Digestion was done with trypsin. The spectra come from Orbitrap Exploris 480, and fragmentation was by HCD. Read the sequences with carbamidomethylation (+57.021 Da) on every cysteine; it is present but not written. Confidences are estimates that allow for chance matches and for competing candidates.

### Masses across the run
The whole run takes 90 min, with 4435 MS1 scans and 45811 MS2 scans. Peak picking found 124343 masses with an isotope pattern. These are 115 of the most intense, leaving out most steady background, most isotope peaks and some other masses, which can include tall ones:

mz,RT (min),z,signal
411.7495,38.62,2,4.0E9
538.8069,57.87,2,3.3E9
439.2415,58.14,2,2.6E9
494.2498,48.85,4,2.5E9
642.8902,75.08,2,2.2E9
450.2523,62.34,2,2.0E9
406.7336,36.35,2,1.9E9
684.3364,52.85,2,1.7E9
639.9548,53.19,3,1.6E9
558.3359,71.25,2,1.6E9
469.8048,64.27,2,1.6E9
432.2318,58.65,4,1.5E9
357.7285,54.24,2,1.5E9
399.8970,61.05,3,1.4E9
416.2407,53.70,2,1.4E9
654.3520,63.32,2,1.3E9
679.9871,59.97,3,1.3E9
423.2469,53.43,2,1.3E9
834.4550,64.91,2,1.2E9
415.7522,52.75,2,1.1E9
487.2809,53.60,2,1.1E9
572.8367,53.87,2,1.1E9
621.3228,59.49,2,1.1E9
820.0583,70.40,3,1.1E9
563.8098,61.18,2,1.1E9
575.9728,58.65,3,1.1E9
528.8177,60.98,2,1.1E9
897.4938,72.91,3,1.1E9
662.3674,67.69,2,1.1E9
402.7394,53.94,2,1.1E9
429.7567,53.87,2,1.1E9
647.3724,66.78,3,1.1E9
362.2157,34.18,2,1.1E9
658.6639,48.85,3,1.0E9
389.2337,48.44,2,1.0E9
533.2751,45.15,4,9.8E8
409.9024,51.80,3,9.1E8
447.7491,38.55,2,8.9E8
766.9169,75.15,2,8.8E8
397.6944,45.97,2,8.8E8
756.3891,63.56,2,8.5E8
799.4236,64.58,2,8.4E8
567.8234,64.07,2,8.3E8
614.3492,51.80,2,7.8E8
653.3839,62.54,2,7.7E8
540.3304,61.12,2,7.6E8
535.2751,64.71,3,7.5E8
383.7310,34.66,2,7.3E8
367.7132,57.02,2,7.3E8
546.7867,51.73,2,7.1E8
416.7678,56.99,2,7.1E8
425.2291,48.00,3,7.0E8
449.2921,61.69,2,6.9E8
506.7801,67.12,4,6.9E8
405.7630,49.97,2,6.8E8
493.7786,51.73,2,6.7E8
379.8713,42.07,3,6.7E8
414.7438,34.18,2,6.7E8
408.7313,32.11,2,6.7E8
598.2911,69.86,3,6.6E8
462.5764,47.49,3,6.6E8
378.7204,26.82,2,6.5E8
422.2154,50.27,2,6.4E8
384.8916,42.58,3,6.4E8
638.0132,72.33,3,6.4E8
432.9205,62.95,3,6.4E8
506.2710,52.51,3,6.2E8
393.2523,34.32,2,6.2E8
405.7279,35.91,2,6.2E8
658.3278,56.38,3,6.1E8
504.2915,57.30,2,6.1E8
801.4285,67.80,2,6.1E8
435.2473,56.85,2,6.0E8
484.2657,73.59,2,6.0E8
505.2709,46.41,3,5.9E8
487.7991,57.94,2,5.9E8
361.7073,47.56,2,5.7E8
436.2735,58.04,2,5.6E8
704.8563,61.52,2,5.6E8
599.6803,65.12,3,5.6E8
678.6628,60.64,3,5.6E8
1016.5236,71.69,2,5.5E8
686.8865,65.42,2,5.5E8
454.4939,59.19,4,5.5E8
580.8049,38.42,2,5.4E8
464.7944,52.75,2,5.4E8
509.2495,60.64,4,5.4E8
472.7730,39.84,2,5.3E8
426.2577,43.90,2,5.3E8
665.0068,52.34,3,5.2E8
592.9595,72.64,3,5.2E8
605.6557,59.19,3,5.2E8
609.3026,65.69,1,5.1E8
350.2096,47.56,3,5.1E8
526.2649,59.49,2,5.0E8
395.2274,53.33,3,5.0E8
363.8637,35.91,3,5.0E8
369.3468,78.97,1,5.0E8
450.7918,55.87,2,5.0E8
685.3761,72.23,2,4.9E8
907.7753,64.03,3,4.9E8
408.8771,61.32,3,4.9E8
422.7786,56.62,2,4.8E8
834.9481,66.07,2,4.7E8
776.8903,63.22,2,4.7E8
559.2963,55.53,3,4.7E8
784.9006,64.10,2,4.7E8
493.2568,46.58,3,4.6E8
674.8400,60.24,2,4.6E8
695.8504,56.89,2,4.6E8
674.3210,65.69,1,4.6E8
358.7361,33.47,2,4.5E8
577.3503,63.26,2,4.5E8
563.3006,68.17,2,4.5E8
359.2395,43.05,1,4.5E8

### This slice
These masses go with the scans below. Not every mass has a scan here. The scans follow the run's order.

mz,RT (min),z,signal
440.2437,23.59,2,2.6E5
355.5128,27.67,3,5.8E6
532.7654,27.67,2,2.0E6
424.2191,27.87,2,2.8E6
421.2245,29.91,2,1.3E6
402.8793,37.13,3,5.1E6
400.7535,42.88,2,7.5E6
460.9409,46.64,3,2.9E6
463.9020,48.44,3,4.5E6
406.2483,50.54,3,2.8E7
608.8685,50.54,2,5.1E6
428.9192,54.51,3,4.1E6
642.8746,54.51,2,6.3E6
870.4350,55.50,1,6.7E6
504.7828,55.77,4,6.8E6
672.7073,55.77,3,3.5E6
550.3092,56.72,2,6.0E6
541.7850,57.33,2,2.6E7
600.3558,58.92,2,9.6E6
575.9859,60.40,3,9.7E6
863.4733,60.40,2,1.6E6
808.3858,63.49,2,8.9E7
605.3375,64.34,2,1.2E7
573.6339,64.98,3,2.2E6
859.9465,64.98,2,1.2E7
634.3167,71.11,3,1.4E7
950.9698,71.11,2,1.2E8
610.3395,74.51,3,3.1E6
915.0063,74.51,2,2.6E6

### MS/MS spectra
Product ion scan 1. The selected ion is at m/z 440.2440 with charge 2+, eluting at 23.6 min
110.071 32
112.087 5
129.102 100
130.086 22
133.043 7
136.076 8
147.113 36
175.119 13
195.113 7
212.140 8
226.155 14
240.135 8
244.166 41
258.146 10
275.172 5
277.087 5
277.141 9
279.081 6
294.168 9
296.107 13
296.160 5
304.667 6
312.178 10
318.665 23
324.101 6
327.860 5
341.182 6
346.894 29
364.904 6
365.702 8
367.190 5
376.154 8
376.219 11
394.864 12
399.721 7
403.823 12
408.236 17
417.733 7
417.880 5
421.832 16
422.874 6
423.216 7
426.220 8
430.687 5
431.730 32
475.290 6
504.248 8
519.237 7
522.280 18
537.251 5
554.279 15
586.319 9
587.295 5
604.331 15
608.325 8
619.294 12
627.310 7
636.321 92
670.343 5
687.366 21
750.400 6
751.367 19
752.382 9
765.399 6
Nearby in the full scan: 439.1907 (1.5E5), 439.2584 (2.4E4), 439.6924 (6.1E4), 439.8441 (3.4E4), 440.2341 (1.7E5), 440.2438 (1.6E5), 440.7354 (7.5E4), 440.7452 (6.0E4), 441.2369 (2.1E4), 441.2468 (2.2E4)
Fragment assignments: y1+ at 147.113 | y2+ at 244.166 | y5+ at 586.319 | b2+ at 294.168 | b4+ at 522.280 | b5+ at 636.321 | b5++ at 318.665 | b6++ at 367.190 | y1-H2O+ at 129.102 | y1-NH3+ at 130.086 | y2-H2O+ at 226.155 | y3-NH3+ at 341.182 | b2-NH3+ at 277.141 | b5-NH3+ at 619.294 | a5+ at 608.325 | parent-NH3++ at 431.730 | H immonium at 110.071 | R-NH3 immonium at 112.087
Top candidate: HRVENPK, probability 90%

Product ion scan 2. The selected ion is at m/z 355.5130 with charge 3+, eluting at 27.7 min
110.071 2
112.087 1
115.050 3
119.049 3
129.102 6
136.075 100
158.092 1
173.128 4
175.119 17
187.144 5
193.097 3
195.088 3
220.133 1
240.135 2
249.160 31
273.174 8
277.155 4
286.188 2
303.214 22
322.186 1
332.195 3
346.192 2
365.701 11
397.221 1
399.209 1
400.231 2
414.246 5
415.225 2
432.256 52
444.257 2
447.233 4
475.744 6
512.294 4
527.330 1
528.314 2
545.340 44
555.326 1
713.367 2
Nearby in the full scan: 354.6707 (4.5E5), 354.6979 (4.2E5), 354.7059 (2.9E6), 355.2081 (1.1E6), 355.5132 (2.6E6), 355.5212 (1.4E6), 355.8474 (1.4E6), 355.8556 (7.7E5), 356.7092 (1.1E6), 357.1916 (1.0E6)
Fragment assignments: y1+ at 175.119 | y3+ at 400.231 | y5++ at 322.186 | y6++ at 365.701 | y7++ at 447.233 | y8++ at 475.744 | b2+ at 115.050 | y1-NH3+ at 158.092 | y6-NH3+ at 713.367 | R-NH3 immonium at 112.087 | Y immonium at 136.075
Top candidate: GGGYSSRPQR, probability 99%

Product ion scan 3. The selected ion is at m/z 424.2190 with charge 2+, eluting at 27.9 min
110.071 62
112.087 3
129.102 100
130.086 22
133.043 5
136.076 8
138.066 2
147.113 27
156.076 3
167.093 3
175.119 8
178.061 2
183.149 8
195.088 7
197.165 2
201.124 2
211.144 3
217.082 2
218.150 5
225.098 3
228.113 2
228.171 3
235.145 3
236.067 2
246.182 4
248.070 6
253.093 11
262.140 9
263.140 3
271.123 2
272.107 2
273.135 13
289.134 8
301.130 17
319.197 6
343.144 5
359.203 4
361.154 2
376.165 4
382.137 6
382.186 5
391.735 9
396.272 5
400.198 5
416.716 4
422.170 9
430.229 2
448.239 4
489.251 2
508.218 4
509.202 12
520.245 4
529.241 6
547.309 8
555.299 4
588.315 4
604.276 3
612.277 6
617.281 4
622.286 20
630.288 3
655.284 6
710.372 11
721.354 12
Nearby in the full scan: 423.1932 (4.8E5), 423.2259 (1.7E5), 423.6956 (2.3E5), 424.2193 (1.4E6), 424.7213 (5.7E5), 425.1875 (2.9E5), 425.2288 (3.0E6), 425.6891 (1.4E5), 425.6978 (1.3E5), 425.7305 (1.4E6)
Fragment assignments: y1+ at 147.113 | y2+ at 218.150 | y3+ at 319.197 | y5+ at 547.309 | y6+ at 710.372 | b2+ at 301.130 | b4+ at 529.241 | b5+ at 630.288 | y1-H2O+ at 129.102 | y1-NH3+ at 130.086 | y2-NH3+ at 201.124 | b5-H2O+ at 612.277 | a2+ at 273.135 | H immonium at 110.071 | Y immonium at 136.076
Top candidate: HYDLTAK, probability 99%

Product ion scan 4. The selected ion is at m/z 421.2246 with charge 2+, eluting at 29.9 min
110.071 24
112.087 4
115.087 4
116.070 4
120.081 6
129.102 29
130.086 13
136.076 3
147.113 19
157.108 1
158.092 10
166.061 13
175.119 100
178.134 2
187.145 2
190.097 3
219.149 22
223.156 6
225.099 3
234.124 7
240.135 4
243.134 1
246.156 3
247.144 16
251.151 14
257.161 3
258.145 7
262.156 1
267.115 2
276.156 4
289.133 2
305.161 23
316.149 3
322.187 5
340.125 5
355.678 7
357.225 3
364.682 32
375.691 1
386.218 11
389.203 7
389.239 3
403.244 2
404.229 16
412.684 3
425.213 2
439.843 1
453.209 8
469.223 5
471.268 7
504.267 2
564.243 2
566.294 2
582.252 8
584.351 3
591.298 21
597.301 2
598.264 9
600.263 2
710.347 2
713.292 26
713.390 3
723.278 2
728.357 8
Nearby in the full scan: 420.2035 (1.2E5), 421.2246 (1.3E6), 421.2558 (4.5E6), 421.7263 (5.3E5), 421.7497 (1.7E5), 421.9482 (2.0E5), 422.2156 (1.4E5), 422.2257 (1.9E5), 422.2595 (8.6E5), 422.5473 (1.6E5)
Fragment assignments: y1+ at 147.113 | y2+ at 276.156 | y3+ at 389.239 | y4+ at 504.267 | y5+ at 591.298 | y6+ at 728.357 | y6++ at 364.682 | b2+ at 251.151 | b4+ at 453.209 | b5+ at 566.294 | y1-H2O+ at 129.102 | y1-NH3+ at 130.086 | y2-H2O+ at 258.145 | y6-H2O+ at 710.347 | y6-H2O++ at 355.678 | a2+ at 223.156 | a4+ at 425.213 | internal-SDI at 316.149 | internal-HSD at 340.125 | H immonium at 110.071
Top candidate: IHSDIEK, probability 99%

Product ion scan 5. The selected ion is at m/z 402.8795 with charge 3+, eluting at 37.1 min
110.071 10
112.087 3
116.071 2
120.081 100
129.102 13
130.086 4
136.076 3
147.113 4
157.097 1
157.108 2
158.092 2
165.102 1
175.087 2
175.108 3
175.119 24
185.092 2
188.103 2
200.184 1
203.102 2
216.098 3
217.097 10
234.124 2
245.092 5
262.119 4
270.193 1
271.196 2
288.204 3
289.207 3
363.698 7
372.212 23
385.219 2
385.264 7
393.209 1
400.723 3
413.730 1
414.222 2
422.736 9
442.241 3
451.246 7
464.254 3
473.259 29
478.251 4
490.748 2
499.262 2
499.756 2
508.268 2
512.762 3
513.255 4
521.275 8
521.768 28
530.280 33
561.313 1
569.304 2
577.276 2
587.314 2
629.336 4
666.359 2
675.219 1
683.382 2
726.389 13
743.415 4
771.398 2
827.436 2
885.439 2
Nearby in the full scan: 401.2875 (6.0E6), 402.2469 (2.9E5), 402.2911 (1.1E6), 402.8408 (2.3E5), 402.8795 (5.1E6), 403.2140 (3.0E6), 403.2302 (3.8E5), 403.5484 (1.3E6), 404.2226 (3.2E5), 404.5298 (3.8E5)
Fragment assignments: y1+ at 175.119 | y6+ at 743.415 | y6++ at 372.212 | y7++ at 422.736 | y8++ at 473.259 | y9++ at 530.280 | b2+ at 262.119 | y1-H2O+ at 157.108 | y1-NH3+ at 158.092 | y3-H2O+ at 385.219 | y5-NH3+ at 629.336 | y6-NH3+ at 726.389 | y6-NH3++ at 363.698 | y7-NH3+ at 827.436 | y7-H2O++ at 413.730 | y7-NH3++ at 414.222 | y8-H2O++ at 464.254 | y9-H2O++ at 521.275 | y9-NH3++ at 521.768 | b2-NH3+ at 245.092 | a2+ at 234.124 | internal-PS-CO at 157.097 | internal-TT-CO at 175.108 | internal-PS at 185.092 | internal-NT-CO at 188.103 | internal-TT at 203.102 | internal-NT at 216.098 | internal-TPSR at 442.241 | internal-PSRVE at 569.304 | R-NH3 immonium at 112.087 | F immonium at 120.081
Top candidate: FNTTPSRVER, probability 99%

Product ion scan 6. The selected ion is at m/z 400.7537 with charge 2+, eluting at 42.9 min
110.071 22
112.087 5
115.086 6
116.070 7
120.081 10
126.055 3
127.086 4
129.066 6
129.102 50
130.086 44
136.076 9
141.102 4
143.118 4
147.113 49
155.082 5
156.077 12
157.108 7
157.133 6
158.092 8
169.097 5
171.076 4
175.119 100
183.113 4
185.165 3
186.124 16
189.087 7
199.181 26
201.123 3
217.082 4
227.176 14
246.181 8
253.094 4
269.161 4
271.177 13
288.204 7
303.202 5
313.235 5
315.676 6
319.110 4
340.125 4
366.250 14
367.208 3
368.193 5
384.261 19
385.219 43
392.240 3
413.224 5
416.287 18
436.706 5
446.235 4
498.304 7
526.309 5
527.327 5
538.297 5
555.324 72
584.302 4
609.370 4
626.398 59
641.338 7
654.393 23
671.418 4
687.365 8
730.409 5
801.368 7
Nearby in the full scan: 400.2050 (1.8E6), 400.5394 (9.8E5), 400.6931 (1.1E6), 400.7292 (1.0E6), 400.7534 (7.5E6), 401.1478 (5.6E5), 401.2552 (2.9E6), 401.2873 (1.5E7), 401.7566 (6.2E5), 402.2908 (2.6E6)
Fragment assignments: y1+ at 147.113 | y2+ at 246.181 | y3+ at 303.202 | y4+ at 416.287 | b3+ at 385.219 | b4+ at 498.304 | b5+ at 555.324 | b6+ at 654.393 | y1-H2O+ at 129.102 | y1-NH3+ at 130.086 | b3-H2O+ at 367.208 | b3-NH3+ at 368.193 | b5-NH3+ at 538.297 | b5-H2O++ at 269.161 | a5+ at 527.327 | a6+ at 626.398 | parent-NH3++ at 392.240 | R-NH3 immonium at 112.087
Top candidate: RIDIGVK, probability 65%
Further peaks fit a co-eluting peptide: NVIACDIHTR/3 at m/z 400.21, with y1+ at 175.119 | y3+ at 413.224 | y4+ at 526.309 | y5+ at 641.338 | y6+ at 801.368

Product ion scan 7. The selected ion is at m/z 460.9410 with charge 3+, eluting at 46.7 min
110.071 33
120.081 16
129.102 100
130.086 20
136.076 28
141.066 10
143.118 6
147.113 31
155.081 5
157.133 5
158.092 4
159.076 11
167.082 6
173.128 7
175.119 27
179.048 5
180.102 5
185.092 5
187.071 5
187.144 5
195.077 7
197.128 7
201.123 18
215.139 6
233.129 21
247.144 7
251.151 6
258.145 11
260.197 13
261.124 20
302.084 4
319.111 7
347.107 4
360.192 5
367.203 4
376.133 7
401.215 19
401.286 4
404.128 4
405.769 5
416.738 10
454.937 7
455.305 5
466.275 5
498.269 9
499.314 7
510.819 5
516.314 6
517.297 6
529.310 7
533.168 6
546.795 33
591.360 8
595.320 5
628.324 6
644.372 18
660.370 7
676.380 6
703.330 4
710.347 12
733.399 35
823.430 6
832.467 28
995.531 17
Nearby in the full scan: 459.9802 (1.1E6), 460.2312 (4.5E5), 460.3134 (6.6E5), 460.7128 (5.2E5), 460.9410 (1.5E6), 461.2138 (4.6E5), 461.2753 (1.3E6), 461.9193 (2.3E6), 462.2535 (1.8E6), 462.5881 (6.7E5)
Fragment assignments: y1+ at 175.119 | y4+ at 499.314 | y7++ at 405.769 | y8++ at 455.305 | y11++ at 591.360 | y1-NH3+ at 158.092 | y9-NH3++ at 510.819 | parent-H2O+++ at 454.937
Top candidate: QAGSQVVLVPARR, probability 90%
Further peaks fit a co-eluting peptide: GELHM[Oxidation]VGATTLDEYRK/4 at m/z 459.73, with y1+ at 147.113 | b2+ at 187.071 | y3+ at 466.275 | y4+ at 595.320 | y5+ at 710.347 | y6+ at 823.430

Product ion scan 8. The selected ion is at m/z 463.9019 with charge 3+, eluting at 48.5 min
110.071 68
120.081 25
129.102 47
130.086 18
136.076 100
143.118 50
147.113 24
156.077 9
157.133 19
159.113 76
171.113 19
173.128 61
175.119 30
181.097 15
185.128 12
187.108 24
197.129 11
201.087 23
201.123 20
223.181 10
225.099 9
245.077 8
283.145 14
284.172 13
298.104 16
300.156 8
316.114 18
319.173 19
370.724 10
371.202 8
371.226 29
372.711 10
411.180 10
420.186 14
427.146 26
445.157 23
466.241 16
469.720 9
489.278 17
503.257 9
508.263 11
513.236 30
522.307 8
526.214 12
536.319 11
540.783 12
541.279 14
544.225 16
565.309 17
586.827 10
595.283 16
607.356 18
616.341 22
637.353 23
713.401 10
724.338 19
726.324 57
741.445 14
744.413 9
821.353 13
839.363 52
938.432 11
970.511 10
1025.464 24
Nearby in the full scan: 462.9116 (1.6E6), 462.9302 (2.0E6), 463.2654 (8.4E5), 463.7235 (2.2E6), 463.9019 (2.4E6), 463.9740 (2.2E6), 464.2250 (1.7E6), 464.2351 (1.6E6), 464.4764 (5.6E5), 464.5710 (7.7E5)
Fragment assignments: y1+ at 175.119 | y4+ at 536.319 | y5+ at 607.356 | y6+ at 744.413 | y6++ at 372.711 | y8+ at 970.511 | b3+ at 420.186 | y9-H2O++ at 540.783 | y9-NH3++ at 541.279 | H immonium at 110.071 | F immonium at 120.081 | Y immonium at 136.076
Top candidate: YQQPEHALTFR, probability 99%
Further peaks fit a co-eluting peptide: EDAEVLAVSVDSEHSHK/4 at m/z 463.72, with y1+ at 147.113 | b2+ at 245.077 | y2+ at 284.172 | b3+ at 316.114 | y3+ at 371.202 | b4+ at 445.157 | y4+ at 508.263 | b5+ at 544.225 | y6+ at 724.338 | y7+ at 839.363 | y8+ at 938.432 | y9+ at 1025.464

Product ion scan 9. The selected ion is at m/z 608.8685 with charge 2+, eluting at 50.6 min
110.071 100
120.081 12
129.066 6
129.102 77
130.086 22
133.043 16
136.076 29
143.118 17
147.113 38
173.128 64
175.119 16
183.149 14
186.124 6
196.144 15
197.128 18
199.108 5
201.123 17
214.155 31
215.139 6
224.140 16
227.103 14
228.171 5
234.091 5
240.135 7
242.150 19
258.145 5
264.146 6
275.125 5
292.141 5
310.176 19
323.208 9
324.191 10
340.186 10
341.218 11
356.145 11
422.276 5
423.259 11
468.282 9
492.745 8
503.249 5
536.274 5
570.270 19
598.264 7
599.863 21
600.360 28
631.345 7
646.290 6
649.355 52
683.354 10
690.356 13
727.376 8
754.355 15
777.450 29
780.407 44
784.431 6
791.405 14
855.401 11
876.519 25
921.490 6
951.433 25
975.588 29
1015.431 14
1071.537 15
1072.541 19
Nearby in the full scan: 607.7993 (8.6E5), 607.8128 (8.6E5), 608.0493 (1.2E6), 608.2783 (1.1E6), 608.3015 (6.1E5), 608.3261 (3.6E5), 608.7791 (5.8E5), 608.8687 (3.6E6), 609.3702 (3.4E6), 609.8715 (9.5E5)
Fragment assignments: y1+ at 147.113 | y2+ at 310.176 | y3+ at 423.259 | y5+ at 649.355 | y6+ at 777.450 | y7+ at 876.519 | y8+ at 975.588 | b2+ at 242.150 | b3+ at 341.218 | y1-H2O+ at 129.102 | y1-NH3+ at 130.086 | y5-H2O+ at 631.345 | b2-H2O+ at 224.140 | b3-H2O+ at 323.208 | b3-NH3+ at 324.191 | b4-H2O+ at 422.276 | a2+ at 214.155 | parent-H2O++ at 599.863 | parent-NH3++ at 600.360 | internal-PEI at 340.186 | internal-KPEI at 468.282 | internal-PEIY at 503.249 | Y immonium at 136.076
Top candidate: QLVVKPEIYK, probability 99%
Further peaks fit a co-eluting peptide: GSIEEIHHPEEVPGHPIYTMR/4 at m/z 607.80, with y1+ at 175.119 | b3+ at 258.145 | y4+ at 570.270 | y5+ at 683.354 | y6+ at 780.407 | y9+ at 1071.537

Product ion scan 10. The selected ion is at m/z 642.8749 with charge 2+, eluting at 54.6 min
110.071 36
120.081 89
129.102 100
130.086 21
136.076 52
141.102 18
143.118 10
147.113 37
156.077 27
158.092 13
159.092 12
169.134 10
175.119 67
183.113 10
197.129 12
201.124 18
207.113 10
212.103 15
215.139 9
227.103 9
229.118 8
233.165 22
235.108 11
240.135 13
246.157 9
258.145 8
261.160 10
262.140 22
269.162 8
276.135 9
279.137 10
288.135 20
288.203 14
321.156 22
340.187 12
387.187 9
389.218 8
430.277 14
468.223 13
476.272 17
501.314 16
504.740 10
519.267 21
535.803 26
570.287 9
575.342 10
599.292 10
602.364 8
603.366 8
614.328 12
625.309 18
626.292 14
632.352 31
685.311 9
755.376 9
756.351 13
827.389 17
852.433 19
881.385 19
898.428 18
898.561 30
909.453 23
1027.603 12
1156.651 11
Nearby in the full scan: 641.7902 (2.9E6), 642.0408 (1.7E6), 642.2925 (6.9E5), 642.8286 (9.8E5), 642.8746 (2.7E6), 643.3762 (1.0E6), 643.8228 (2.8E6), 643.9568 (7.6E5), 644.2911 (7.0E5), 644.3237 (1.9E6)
Fragment assignments: y1+ at 147.113 | y2+ at 262.140 | y4+ at 476.272 | y5+ at 575.342 | y8+ at 898.561 | y9+ at 1027.603 | y10+ at 1156.651 | b2+ at 258.145 | b3+ at 387.187 | y1-H2O+ at 129.102 | y1-NH3+ at 130.086 | b2-H2O+ at 240.135
Top candidate: KEEPLLVTIDK, probability 99%

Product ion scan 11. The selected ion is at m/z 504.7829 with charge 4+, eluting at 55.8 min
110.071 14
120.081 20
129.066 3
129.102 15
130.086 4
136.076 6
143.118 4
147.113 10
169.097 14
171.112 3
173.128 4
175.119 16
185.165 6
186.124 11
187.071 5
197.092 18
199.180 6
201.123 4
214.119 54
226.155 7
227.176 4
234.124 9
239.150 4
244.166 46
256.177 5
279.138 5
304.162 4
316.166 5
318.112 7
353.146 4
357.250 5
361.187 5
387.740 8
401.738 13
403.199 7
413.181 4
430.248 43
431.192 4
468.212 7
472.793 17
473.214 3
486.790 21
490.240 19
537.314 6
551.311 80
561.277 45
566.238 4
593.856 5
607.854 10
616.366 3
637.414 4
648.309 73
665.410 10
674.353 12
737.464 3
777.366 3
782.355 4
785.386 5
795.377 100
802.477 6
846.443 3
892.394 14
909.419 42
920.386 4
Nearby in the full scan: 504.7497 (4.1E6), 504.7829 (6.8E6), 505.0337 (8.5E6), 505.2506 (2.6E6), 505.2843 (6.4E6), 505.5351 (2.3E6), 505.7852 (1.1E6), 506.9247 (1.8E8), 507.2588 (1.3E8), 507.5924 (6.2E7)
Fragment assignments: y1+ at 147.113 | y2+ at 244.166 | y3+ at 357.250 | y6+ at 674.353 | b2+ at 256.177 | b6+ at 665.410 | b7++ at 401.738 | b8++ at 430.248 | b9++ at 486.790 | b10++ at 551.311 | b11++ at 607.854 | y1-H2O+ at 129.102 | y1-NH3+ at 130.086 | y2-H2O+ at 226.155 | y7-NH3+ at 785.386 | b2-NH3+ at 239.150 | b2-NH3++ at 120.081 | a6+ at 637.414 | internal-GEM at 318.112 | internal-GEMI at 431.192 | H immonium at 110.071
Top candidate: VRPAQLHGIEIQGEMIPK, probability 99%
Further peaks fit a co-eluting peptide: VNFSAWER/2 at m/z 504.75, with y1+ at 175.119 | b2+ at 214.119 | y2+ at 304.162 | b3+ at 361.187 | y3+ at 490.240 | y4+ at 561.277 | y5+ at 648.309 | y6+ at 795.377 | y7+ at 909.419

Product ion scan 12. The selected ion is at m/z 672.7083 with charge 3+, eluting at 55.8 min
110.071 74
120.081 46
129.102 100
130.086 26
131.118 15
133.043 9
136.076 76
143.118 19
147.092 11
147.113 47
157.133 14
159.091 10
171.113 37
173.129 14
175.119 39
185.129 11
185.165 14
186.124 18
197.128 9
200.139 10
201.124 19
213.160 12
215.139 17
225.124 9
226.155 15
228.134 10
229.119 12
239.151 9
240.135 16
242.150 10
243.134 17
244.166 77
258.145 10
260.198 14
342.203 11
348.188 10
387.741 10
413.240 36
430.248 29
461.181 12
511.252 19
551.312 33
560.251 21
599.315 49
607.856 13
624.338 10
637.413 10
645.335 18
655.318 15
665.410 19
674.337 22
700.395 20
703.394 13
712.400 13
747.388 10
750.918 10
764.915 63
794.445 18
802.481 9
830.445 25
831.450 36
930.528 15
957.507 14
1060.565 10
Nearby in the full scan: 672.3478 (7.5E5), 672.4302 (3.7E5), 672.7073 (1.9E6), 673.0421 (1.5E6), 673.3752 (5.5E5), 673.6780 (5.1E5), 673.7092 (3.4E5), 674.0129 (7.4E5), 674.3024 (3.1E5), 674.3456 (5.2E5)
The same neutral mass as scan 11, in a different charge state and at about the same time. Shared peaks include that scan's b6+, b8++, b10++, b11++, y1+ and y2+.
Fragment assignments: y1+ at 147.113 | y2+ at 244.166 | b6+ at 665.410 | b8++ at 430.248 | b10++ at 551.312 | b11++ at 607.856 | b13++ at 700.395 | b14++ at 764.915 | b15++ at 830.445 | y1-H2O+ at 129.102 | y1-NH3+ at 130.086 | y2-H2O+ at 226.155 | b2-NH3+ at 239.151 | b2-NH3++ at 120.081 | a6+ at 637.413 | internal-GIEI at 413.240 | H immonium at 110.071
Top candidate: VRPAQLHGIEIQGEMIPK, probability 99%

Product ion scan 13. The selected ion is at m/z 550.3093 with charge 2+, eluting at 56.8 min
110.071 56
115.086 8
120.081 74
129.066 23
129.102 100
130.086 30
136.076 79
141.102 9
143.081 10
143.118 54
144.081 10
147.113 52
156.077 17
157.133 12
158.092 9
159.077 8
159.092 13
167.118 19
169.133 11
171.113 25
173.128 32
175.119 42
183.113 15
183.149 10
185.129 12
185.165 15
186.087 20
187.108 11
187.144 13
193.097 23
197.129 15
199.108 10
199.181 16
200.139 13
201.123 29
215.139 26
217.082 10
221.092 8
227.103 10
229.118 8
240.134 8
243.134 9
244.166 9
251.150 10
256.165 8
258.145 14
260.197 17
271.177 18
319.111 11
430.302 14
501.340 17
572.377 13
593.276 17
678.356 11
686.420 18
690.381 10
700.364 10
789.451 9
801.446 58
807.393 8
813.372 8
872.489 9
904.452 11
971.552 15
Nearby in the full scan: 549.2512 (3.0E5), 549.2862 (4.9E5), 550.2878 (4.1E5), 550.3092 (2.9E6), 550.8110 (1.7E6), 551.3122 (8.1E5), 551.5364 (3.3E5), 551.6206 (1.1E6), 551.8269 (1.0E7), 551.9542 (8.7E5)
Fragment assignments: y1+ at 147.113 | y2+ at 260.197 | y4+ at 430.302 | y5+ at 501.340 | y6+ at 572.377 | y7+ at 686.420 | y8+ at 801.446 | y10+ at 971.552 | b2+ at 129.066 | b3+ at 186.087 | y1-H2O+ at 129.102 | y1-NH3+ at 130.086 | a3+ at 158.092
Top candidate: GAGLDNAAGLLK, probability 99%

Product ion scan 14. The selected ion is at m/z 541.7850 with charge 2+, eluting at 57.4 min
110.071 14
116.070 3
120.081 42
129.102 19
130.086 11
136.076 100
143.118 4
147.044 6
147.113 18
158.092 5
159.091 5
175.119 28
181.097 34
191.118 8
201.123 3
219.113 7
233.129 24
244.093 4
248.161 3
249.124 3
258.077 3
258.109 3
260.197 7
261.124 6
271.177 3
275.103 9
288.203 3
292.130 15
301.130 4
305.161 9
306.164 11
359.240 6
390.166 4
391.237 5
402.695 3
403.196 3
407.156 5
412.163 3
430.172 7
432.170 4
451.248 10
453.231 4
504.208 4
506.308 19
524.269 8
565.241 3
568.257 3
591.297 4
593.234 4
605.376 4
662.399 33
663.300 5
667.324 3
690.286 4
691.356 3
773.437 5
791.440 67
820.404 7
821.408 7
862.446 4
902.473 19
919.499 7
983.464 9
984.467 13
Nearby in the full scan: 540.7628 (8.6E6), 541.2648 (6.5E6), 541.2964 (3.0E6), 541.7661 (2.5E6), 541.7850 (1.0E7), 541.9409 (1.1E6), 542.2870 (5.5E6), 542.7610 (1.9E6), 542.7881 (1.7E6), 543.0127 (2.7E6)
Fragment assignments: y1+ at 175.119 | y2+ at 288.203 | y3+ at 359.240 | y4+ at 506.308 | y5+ at 605.376 | y6+ at 662.399 | y7+ at 791.440 | y8+ at 919.499 | b2+ at 292.130 | y1-NH3+ at 158.092 | y2-NH3+ at 271.177 | y7-H2O+ at 773.437 | y8-NH3+ at 902.473 | y8-H2O++ at 451.248 | b2-NH3+ at 275.103 | internal-FA-CO at 191.118 | internal-FA at 219.113 | internal-QE at 258.109 | F immonium at 120.081 | Y immonium at 136.076
Top candidate: YQEGVFALR, probability 99%

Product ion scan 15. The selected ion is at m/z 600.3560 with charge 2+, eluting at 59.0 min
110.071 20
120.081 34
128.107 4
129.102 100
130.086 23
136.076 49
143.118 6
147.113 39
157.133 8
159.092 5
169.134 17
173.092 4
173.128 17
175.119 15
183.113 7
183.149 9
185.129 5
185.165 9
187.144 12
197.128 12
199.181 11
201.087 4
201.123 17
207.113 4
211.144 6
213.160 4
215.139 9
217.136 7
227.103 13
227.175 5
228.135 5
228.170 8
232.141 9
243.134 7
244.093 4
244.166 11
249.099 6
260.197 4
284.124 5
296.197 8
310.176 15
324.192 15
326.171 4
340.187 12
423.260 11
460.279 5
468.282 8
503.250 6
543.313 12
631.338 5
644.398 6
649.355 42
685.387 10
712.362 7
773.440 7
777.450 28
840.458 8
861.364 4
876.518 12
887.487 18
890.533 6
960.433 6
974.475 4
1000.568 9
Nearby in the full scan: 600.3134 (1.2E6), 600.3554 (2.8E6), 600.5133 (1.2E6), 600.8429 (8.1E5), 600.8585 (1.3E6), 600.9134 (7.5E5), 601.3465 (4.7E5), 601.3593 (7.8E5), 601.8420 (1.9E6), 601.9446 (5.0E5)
Against scan 9, the neutral mass is about 17.03 Da lighter. Recurring here: that scan's y1+, y2+, y5+ and y7+. Moved by the same mass: that scan's b3+ to 324.192.
Fragment assignments: y1+ at 147.113 | y2+ at 310.176 | y5+ at 649.355 | y7+ at 876.518 | b3+ at 324.192 | b4+ at 423.260 | b7+ at 777.450 | b8+ at 890.533 | y1-H2O+ at 129.102 | y1-NH3+ at 130.086 | y5-H2O+ at 631.338 | b2-H2O+ at 207.113 | a2+ at 197.128 | a3+ at 296.197 | internal-PEI at 340.187 | internal-KPEI at 468.282 | internal-PEIY at 503.250 | Y immonium at 136.076
Top candidate: [Gln->pyro-Glu]-QLVVKPEIYK, probability 99%

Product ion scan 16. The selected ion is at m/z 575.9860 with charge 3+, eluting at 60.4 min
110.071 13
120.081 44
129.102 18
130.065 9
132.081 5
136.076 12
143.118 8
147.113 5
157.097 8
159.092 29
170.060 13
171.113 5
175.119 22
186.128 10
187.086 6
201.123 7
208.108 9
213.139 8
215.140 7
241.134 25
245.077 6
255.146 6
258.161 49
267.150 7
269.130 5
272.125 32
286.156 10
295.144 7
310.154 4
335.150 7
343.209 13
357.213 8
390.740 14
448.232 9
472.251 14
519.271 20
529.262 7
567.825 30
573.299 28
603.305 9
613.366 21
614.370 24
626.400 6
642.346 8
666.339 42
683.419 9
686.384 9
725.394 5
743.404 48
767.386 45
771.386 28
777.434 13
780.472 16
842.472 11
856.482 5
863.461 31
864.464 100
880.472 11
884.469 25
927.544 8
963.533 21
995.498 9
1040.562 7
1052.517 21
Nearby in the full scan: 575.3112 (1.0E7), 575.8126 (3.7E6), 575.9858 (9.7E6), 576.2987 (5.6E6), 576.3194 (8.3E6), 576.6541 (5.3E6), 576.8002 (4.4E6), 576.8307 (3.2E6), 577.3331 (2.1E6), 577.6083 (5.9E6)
Fragment assignments: y1+ at 175.119 | y3+ at 343.209 | y4+ at 472.251 | y5+ at 573.299 | y6+ at 686.384 | y7+ at 743.404 | y8+ at 842.472 | b5+ at 529.262 | b6+ at 642.346 | b7+ at 771.386 | b8+ at 884.469 | b10+ at 1040.562 | y2-NH3+ at 255.146 | y7-H2O+ at 725.394 | a8+ at 856.482 | internal-VGD at 272.125
Top candidate: KVGDEIEIVGLTEAPR, probability 99%

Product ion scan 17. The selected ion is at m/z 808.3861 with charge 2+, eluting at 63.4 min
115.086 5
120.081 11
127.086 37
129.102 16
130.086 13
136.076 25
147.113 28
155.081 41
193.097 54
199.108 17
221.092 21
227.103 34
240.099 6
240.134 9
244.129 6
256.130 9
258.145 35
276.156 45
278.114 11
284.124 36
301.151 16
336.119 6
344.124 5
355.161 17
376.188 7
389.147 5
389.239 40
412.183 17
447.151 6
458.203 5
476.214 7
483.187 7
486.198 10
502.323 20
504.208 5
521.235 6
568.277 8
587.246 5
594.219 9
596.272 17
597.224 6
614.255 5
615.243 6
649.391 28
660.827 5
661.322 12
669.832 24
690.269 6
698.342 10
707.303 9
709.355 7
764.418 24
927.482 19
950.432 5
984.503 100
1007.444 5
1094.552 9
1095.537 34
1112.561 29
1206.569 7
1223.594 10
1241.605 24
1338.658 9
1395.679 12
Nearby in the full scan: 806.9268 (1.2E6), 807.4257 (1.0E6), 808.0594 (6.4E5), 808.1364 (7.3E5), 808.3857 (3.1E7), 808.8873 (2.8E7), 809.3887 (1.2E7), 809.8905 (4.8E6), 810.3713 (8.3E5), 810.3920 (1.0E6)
Fragment assignments: y1+ at 147.113 | y2+ at 276.156 | y3+ at 389.239 | y4+ at 502.323 | y5+ at 649.391 | y6+ at 764.418 | y7+ at 927.482 | y8+ at 984.503 | y9+ at 1112.561 | y10+ at 1241.605 | y11+ at 1338.658 | y11++ at 669.832 | y12+ at 1395.679 | y12++ at 698.342 | b2+ at 221.092 | b3+ at 278.114 | b5+ at 504.208 | y1-H2O+ at 129.102 | y1-NH3+ at 130.086 | y2-H2O+ at 258.145 | y9-H2O+ at 1094.552 | y9-NH3+ at 1095.537 | y10-H2O+ at 1223.594 | y11-H2O++ at 660.827 | y11-NH3++ at 661.322 | b5-H2O+ at 486.198 | b6-H2O+ at 614.255 | b6-NH3+ at 615.243 | a2+ at 193.097 | a5+ at 476.214 | internal-GP-CO at 127.086 | internal-GP at 155.081 | internal-PE-CO at 199.108 | internal-PE at 227.103 | internal-GPE at 284.124 | internal-GYD at 336.119 | internal-PEQ at 355.161 | internal-DFL at 376.188 | internal-GPEQ at 412.183 | internal-GYDF at 483.187 | internal-PEQGYD at 690.269 | F immonium at 120.081 | Y immonium at 136.076
Top candidate: GYGPEQGYDFLIEK, probability 99%

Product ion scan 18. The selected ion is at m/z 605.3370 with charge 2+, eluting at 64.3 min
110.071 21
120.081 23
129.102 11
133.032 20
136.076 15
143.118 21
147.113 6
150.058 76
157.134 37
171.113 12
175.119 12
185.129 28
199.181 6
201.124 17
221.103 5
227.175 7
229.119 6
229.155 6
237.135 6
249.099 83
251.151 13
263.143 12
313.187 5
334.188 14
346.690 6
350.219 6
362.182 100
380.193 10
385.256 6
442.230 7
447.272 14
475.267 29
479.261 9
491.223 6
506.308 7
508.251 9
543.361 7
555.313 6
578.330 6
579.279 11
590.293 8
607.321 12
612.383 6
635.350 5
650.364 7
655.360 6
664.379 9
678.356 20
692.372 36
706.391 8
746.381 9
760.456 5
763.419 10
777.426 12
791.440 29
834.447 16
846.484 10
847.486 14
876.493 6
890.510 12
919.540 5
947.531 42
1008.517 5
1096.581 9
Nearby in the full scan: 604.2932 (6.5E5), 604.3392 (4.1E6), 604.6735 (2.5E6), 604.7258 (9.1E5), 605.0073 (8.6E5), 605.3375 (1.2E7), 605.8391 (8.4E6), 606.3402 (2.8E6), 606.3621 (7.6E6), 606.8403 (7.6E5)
Fragment assignments: y1+ at 150.058 | y2+ at 263.143 | y6+ at 655.360 | y10+ at 1096.581 | b2+ at 185.129 | b3+ at 313.187 | b4+ at 442.230 | b5+ at 555.313 | b6+ at 692.372 | b6++ at 346.690 | b7+ at 791.440 | b8+ at 890.510 | b9+ at 947.531 | y9-NH3+ at 1008.517 | a2+ at 157.134 | a6+ at 664.379 | a9+ at 919.540 | internal-LHV at 350.219 | internal-ELH-H2O at 362.182 | internal-ELH at 380.193 | internal-ELHV at 479.261 | internal-QELH at 508.251 | H immonium at 110.071
Top candidate: IAQELHVVGLM, probability 99%

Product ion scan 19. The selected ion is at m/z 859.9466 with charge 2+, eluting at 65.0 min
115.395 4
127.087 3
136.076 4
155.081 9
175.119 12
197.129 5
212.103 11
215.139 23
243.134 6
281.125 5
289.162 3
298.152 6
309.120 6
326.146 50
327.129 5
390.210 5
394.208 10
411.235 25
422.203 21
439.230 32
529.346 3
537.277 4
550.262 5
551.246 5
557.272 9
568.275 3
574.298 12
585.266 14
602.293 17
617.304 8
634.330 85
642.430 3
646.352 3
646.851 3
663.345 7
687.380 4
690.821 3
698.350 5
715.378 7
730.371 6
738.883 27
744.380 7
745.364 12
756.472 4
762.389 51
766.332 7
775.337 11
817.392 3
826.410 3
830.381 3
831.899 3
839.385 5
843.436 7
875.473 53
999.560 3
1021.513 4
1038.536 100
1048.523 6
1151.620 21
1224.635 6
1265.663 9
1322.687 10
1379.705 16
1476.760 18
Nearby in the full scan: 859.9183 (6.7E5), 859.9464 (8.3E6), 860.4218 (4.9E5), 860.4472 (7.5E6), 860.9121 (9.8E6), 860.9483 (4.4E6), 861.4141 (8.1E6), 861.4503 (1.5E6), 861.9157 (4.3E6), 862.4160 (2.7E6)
Fragment assignments: y1+ at 175.119 | y2+ at 289.162 | y3+ at 390.210 | y4+ at 537.277 | y5+ at 634.330 | y6+ at 762.389 | y7+ at 875.473 | y8+ at 1038.536 | y9+ at 1151.620 | y10+ at 1265.663 | y11+ at 1322.687 | y12+ at 1379.705 | y13+ at 1476.760 | y13++ at 738.883 | b2+ at 243.134 | b6+ at 568.275 | y5-NH3+ at 617.304 | y6-H2O+ at 744.380 | y6-NH3+ at 745.364 | y8-NH3+ at 1021.513 | y13-NH3++ at 730.371 | b6-H2O+ at 550.262 | b6-NH3+ at 551.246 | b7-H2O+ at 663.345 | b8-H2O+ at 826.410 | a2+ at 215.139 | internal-PG-CO at 127.087 | internal-PG at 155.081 | internal-PGG at 212.103 | internal-PGGN at 326.146 | internal-PGGNI at 439.230 | internal-PGGNIY at 602.293 | Y immonium at 136.076
Top candidate: ELPGGNIYIQPFTNR, probability 99%

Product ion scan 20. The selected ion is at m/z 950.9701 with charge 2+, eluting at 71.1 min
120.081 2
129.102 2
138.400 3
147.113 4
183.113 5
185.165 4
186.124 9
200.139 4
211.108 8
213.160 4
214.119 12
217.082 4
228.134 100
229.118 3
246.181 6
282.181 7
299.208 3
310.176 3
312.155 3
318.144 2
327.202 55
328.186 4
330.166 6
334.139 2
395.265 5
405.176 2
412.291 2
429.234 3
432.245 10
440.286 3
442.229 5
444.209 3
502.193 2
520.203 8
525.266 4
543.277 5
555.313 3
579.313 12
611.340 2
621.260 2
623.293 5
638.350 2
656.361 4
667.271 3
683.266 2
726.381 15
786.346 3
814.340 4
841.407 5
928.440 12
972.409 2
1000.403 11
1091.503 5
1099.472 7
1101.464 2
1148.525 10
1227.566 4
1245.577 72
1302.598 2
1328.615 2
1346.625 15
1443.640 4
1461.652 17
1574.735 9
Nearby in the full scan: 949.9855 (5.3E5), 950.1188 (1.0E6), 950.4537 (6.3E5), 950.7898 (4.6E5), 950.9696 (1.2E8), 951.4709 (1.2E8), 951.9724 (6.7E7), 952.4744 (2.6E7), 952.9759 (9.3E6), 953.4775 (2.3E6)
Fragment assignments: y1+ at 147.113 | y2+ at 246.181 | y4+ at 432.245 | y5+ at 579.313 | y6+ at 726.381 | y7+ at 841.407 | y8+ at 928.440 | y9+ at 1091.503 | y10+ at 1148.525 | y11+ at 1245.577 | y11++ at 623.293 | y12+ at 1346.625 | y13+ at 1461.652 | y14+ at 1574.735 | b2+ at 228.134 | b3+ at 327.202 | b4+ at 440.286 | b5+ at 555.313 | b6+ at 656.361 | y1-H2O+ at 129.102 | y11-H2O+ at 1227.566 | y12-H2O+ at 1328.615 | y13-H2O+ at 1443.640 | b2-NH3+ at 211.108 | b3-NH3+ at 310.176 | b6-H2O+ at 638.350 | a2+ at 200.139 | a3+ at 299.208 | a4+ at 412.291 | internal-VL-CO at 185.165 | internal-NV-CO at 186.124 | internal-VL at 213.160 | internal-NV at 214.119 | internal-DT at 217.082 | internal-LD at 229.118 | internal-LDT-H2O at 312.155 | internal-PGY at 318.144 | internal-VLD at 328.186 | internal-LDT at 330.166 | internal-FGE at 334.139 | internal-PGYS at 405.176 | internal-VLDT at 429.234 | internal-NVLD at 442.229 | internal-PGYSD at 520.203 | internal-PGYSDF at 667.271 | F immonium at 120.081
Top candidate: INVLDTPGYSDFFGEVK, probability 99%

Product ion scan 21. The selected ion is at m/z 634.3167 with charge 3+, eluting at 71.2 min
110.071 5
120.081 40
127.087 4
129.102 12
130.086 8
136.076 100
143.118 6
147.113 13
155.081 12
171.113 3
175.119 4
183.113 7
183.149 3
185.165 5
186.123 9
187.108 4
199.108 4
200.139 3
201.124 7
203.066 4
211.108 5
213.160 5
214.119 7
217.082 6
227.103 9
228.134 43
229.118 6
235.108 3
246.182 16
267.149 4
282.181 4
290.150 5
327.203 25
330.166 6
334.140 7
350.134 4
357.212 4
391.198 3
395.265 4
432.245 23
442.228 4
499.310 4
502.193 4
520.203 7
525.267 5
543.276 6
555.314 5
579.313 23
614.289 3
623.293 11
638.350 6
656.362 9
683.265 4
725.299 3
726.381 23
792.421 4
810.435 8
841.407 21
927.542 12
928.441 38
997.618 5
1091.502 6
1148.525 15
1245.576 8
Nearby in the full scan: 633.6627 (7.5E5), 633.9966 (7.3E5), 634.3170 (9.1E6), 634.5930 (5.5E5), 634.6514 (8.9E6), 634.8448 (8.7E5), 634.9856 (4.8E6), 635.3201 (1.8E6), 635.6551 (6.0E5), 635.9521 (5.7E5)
The same neutral mass as scan 20, at another charge and at about the same time. Recurring here: that scan's y5+, y6+, y7+, y8+, y9+, y10+, y11+ and y11++.
Fragment assignments: y1+ at 147.113 | y2+ at 246.182 | y4+ at 432.245 | y5+ at 579.313 | y6+ at 726.381 | y7+ at 841.407 | y8+ at 928.441 | y9+ at 1091.502 | y10+ at 1148.525 | y11+ at 1245.576 | y11++ at 623.293 | b2+ at 228.134 | b3+ at 327.203 | b5+ at 555.314 | b6+ at 656.362 | b8+ at 810.435 | y1-H2O+ at 129.102 | y1-NH3+ at 130.086 | y3-H2O+ at 357.212 | y11-H2O++ at 614.289 | b2-NH3+ at 211.108 | b6-H2O+ at 638.350 | b8-H2O+ at 792.421 | a2+ at 200.139 | internal-PG-CO at 127.087 | internal-PG at 155.081 | internal-TP-CO at 171.113 | internal-VL-CO at 185.165 | internal-NV-CO at 186.123 | internal-TP at 199.108 | internal-LD-CO at 201.124 | internal-SD at 203.066 | internal-VL at 213.160 | internal-NV at 214.119 | internal-DT at 217.082 | internal-LD at 229.118 | internal-LDT at 330.166 | internal-FGE at 334.140 | internal-SDF at 350.134 | internal-NVLD at 442.228 | internal-PGYSD at 520.203 | F immonium at 120.081 | Y immonium at 136.076
Top candidate: INVLDTPGYSDFFGEVK, probability 99%

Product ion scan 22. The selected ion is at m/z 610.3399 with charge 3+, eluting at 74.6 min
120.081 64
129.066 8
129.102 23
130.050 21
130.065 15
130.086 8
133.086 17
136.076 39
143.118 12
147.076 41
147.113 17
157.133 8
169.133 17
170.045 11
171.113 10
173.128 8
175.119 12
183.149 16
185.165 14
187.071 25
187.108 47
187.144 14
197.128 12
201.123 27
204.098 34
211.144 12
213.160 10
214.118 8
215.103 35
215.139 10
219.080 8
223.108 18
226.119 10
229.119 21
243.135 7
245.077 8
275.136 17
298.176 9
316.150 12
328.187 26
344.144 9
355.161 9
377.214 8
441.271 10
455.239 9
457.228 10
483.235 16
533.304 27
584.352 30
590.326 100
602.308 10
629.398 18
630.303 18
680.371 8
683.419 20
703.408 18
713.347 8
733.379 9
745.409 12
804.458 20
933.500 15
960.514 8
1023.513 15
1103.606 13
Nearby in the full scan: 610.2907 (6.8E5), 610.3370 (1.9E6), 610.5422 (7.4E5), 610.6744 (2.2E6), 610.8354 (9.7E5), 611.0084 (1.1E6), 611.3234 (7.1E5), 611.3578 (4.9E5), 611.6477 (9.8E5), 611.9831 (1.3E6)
Fragment assignments: y1+ at 175.119 | y3+ at 377.214 | y5+ at 533.304 | y6+ at 590.326 | y7+ at 703.408 | y8+ at 804.458 | y9+ at 933.500 | y11+ at 1103.606 | b2+ at 215.103 | b3+ at 316.150 | a2+ at 187.108 | internal-GGV at 214.118 | internal-VTP at 298.176
Top candidate: DVTPLSLGIETLGGVTTR, probability 99%

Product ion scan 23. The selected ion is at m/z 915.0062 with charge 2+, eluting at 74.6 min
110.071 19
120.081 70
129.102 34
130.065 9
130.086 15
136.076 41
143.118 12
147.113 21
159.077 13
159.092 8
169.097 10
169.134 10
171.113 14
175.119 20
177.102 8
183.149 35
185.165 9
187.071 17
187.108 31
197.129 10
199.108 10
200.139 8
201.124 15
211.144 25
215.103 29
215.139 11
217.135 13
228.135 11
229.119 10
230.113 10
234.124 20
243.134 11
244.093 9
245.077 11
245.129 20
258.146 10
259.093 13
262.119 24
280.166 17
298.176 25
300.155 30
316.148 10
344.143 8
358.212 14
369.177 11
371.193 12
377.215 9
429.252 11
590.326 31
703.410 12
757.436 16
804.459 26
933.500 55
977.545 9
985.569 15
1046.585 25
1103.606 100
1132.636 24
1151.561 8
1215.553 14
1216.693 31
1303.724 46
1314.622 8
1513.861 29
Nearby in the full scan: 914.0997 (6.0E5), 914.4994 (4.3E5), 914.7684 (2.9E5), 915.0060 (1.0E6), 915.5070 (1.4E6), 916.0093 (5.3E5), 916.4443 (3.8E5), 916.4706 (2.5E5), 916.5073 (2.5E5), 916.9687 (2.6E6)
The same neutral mass as scan 22, at another charge and at about the same time. Recurring here: scan 22's b3+, y1+, y3+, y6+, y7+, y8+, y9+ and y11+.
Fragment assignments: y1+ at 175.119 | y3+ at 377.215 | y6+ at 590.326 | y7+ at 703.410 | y8+ at 804.459 | y9+ at 933.500 | y10+ at 1046.585 | y11+ at 1103.606 | y12+ at 1216.693 | y13+ at 1303.724 | y15+ at 1513.861 | y15++ at 757.436 | b2+ at 215.103 | b3+ at 316.148 | a2+ at 187.108 | internal-LGG at 228.135 | internal-SLG at 258.146 | internal-VTP-H2O at 280.166 | internal-VTP at 298.176 | internal-GIE at 300.155
Top candidate: DVTPLSLGIETLGGVTTR, probability 99%

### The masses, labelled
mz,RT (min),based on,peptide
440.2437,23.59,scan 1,HRVENPK
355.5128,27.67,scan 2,GGGYSSRPQR
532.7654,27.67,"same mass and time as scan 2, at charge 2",GGGYSSRPQR
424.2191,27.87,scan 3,HYDLTAK
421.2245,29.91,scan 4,IHSDIEK
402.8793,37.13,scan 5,FNTTPSRVER
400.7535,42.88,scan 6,RIDIGVK (uncertain)
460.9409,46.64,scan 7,QAGSQVVLVPARR
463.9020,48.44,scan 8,YQQPEHALTFR
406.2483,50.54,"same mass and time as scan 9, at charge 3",QLVVKPEIYK
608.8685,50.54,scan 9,QLVVKPEIYK
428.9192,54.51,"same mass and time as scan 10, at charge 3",KEEPLLVTIDK
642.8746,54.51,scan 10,KEEPLLVTIDK
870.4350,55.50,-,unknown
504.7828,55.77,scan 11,VRPAQLHGIEIQGEMIPK
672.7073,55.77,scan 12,VRPAQLHGIEIQGEMIPK
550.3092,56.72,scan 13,GAGLDNAAGLLK
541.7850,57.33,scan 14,YQEGVFALR
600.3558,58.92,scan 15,[Gln->pyro-Glu]-QLVVKPEIYK
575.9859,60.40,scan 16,KVGDEIEIVGLTEAPR
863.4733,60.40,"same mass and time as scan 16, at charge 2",KVGDEIEIVGLTEAPR
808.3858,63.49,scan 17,GYGPEQGYDFLIEK
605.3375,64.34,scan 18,IAQELHVVGLM
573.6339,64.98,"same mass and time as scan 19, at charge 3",ELPGGNIYIQPFTNR
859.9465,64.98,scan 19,ELPGGNIYIQPFTNR
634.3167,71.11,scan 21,INVLDTPGYSDFFGEVK
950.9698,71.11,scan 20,INVLDTPGYSDFFGEVK
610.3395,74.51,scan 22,DVTPLSLGIETLGGVTTR
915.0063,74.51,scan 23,DVTPLSLGIETLGGVTTR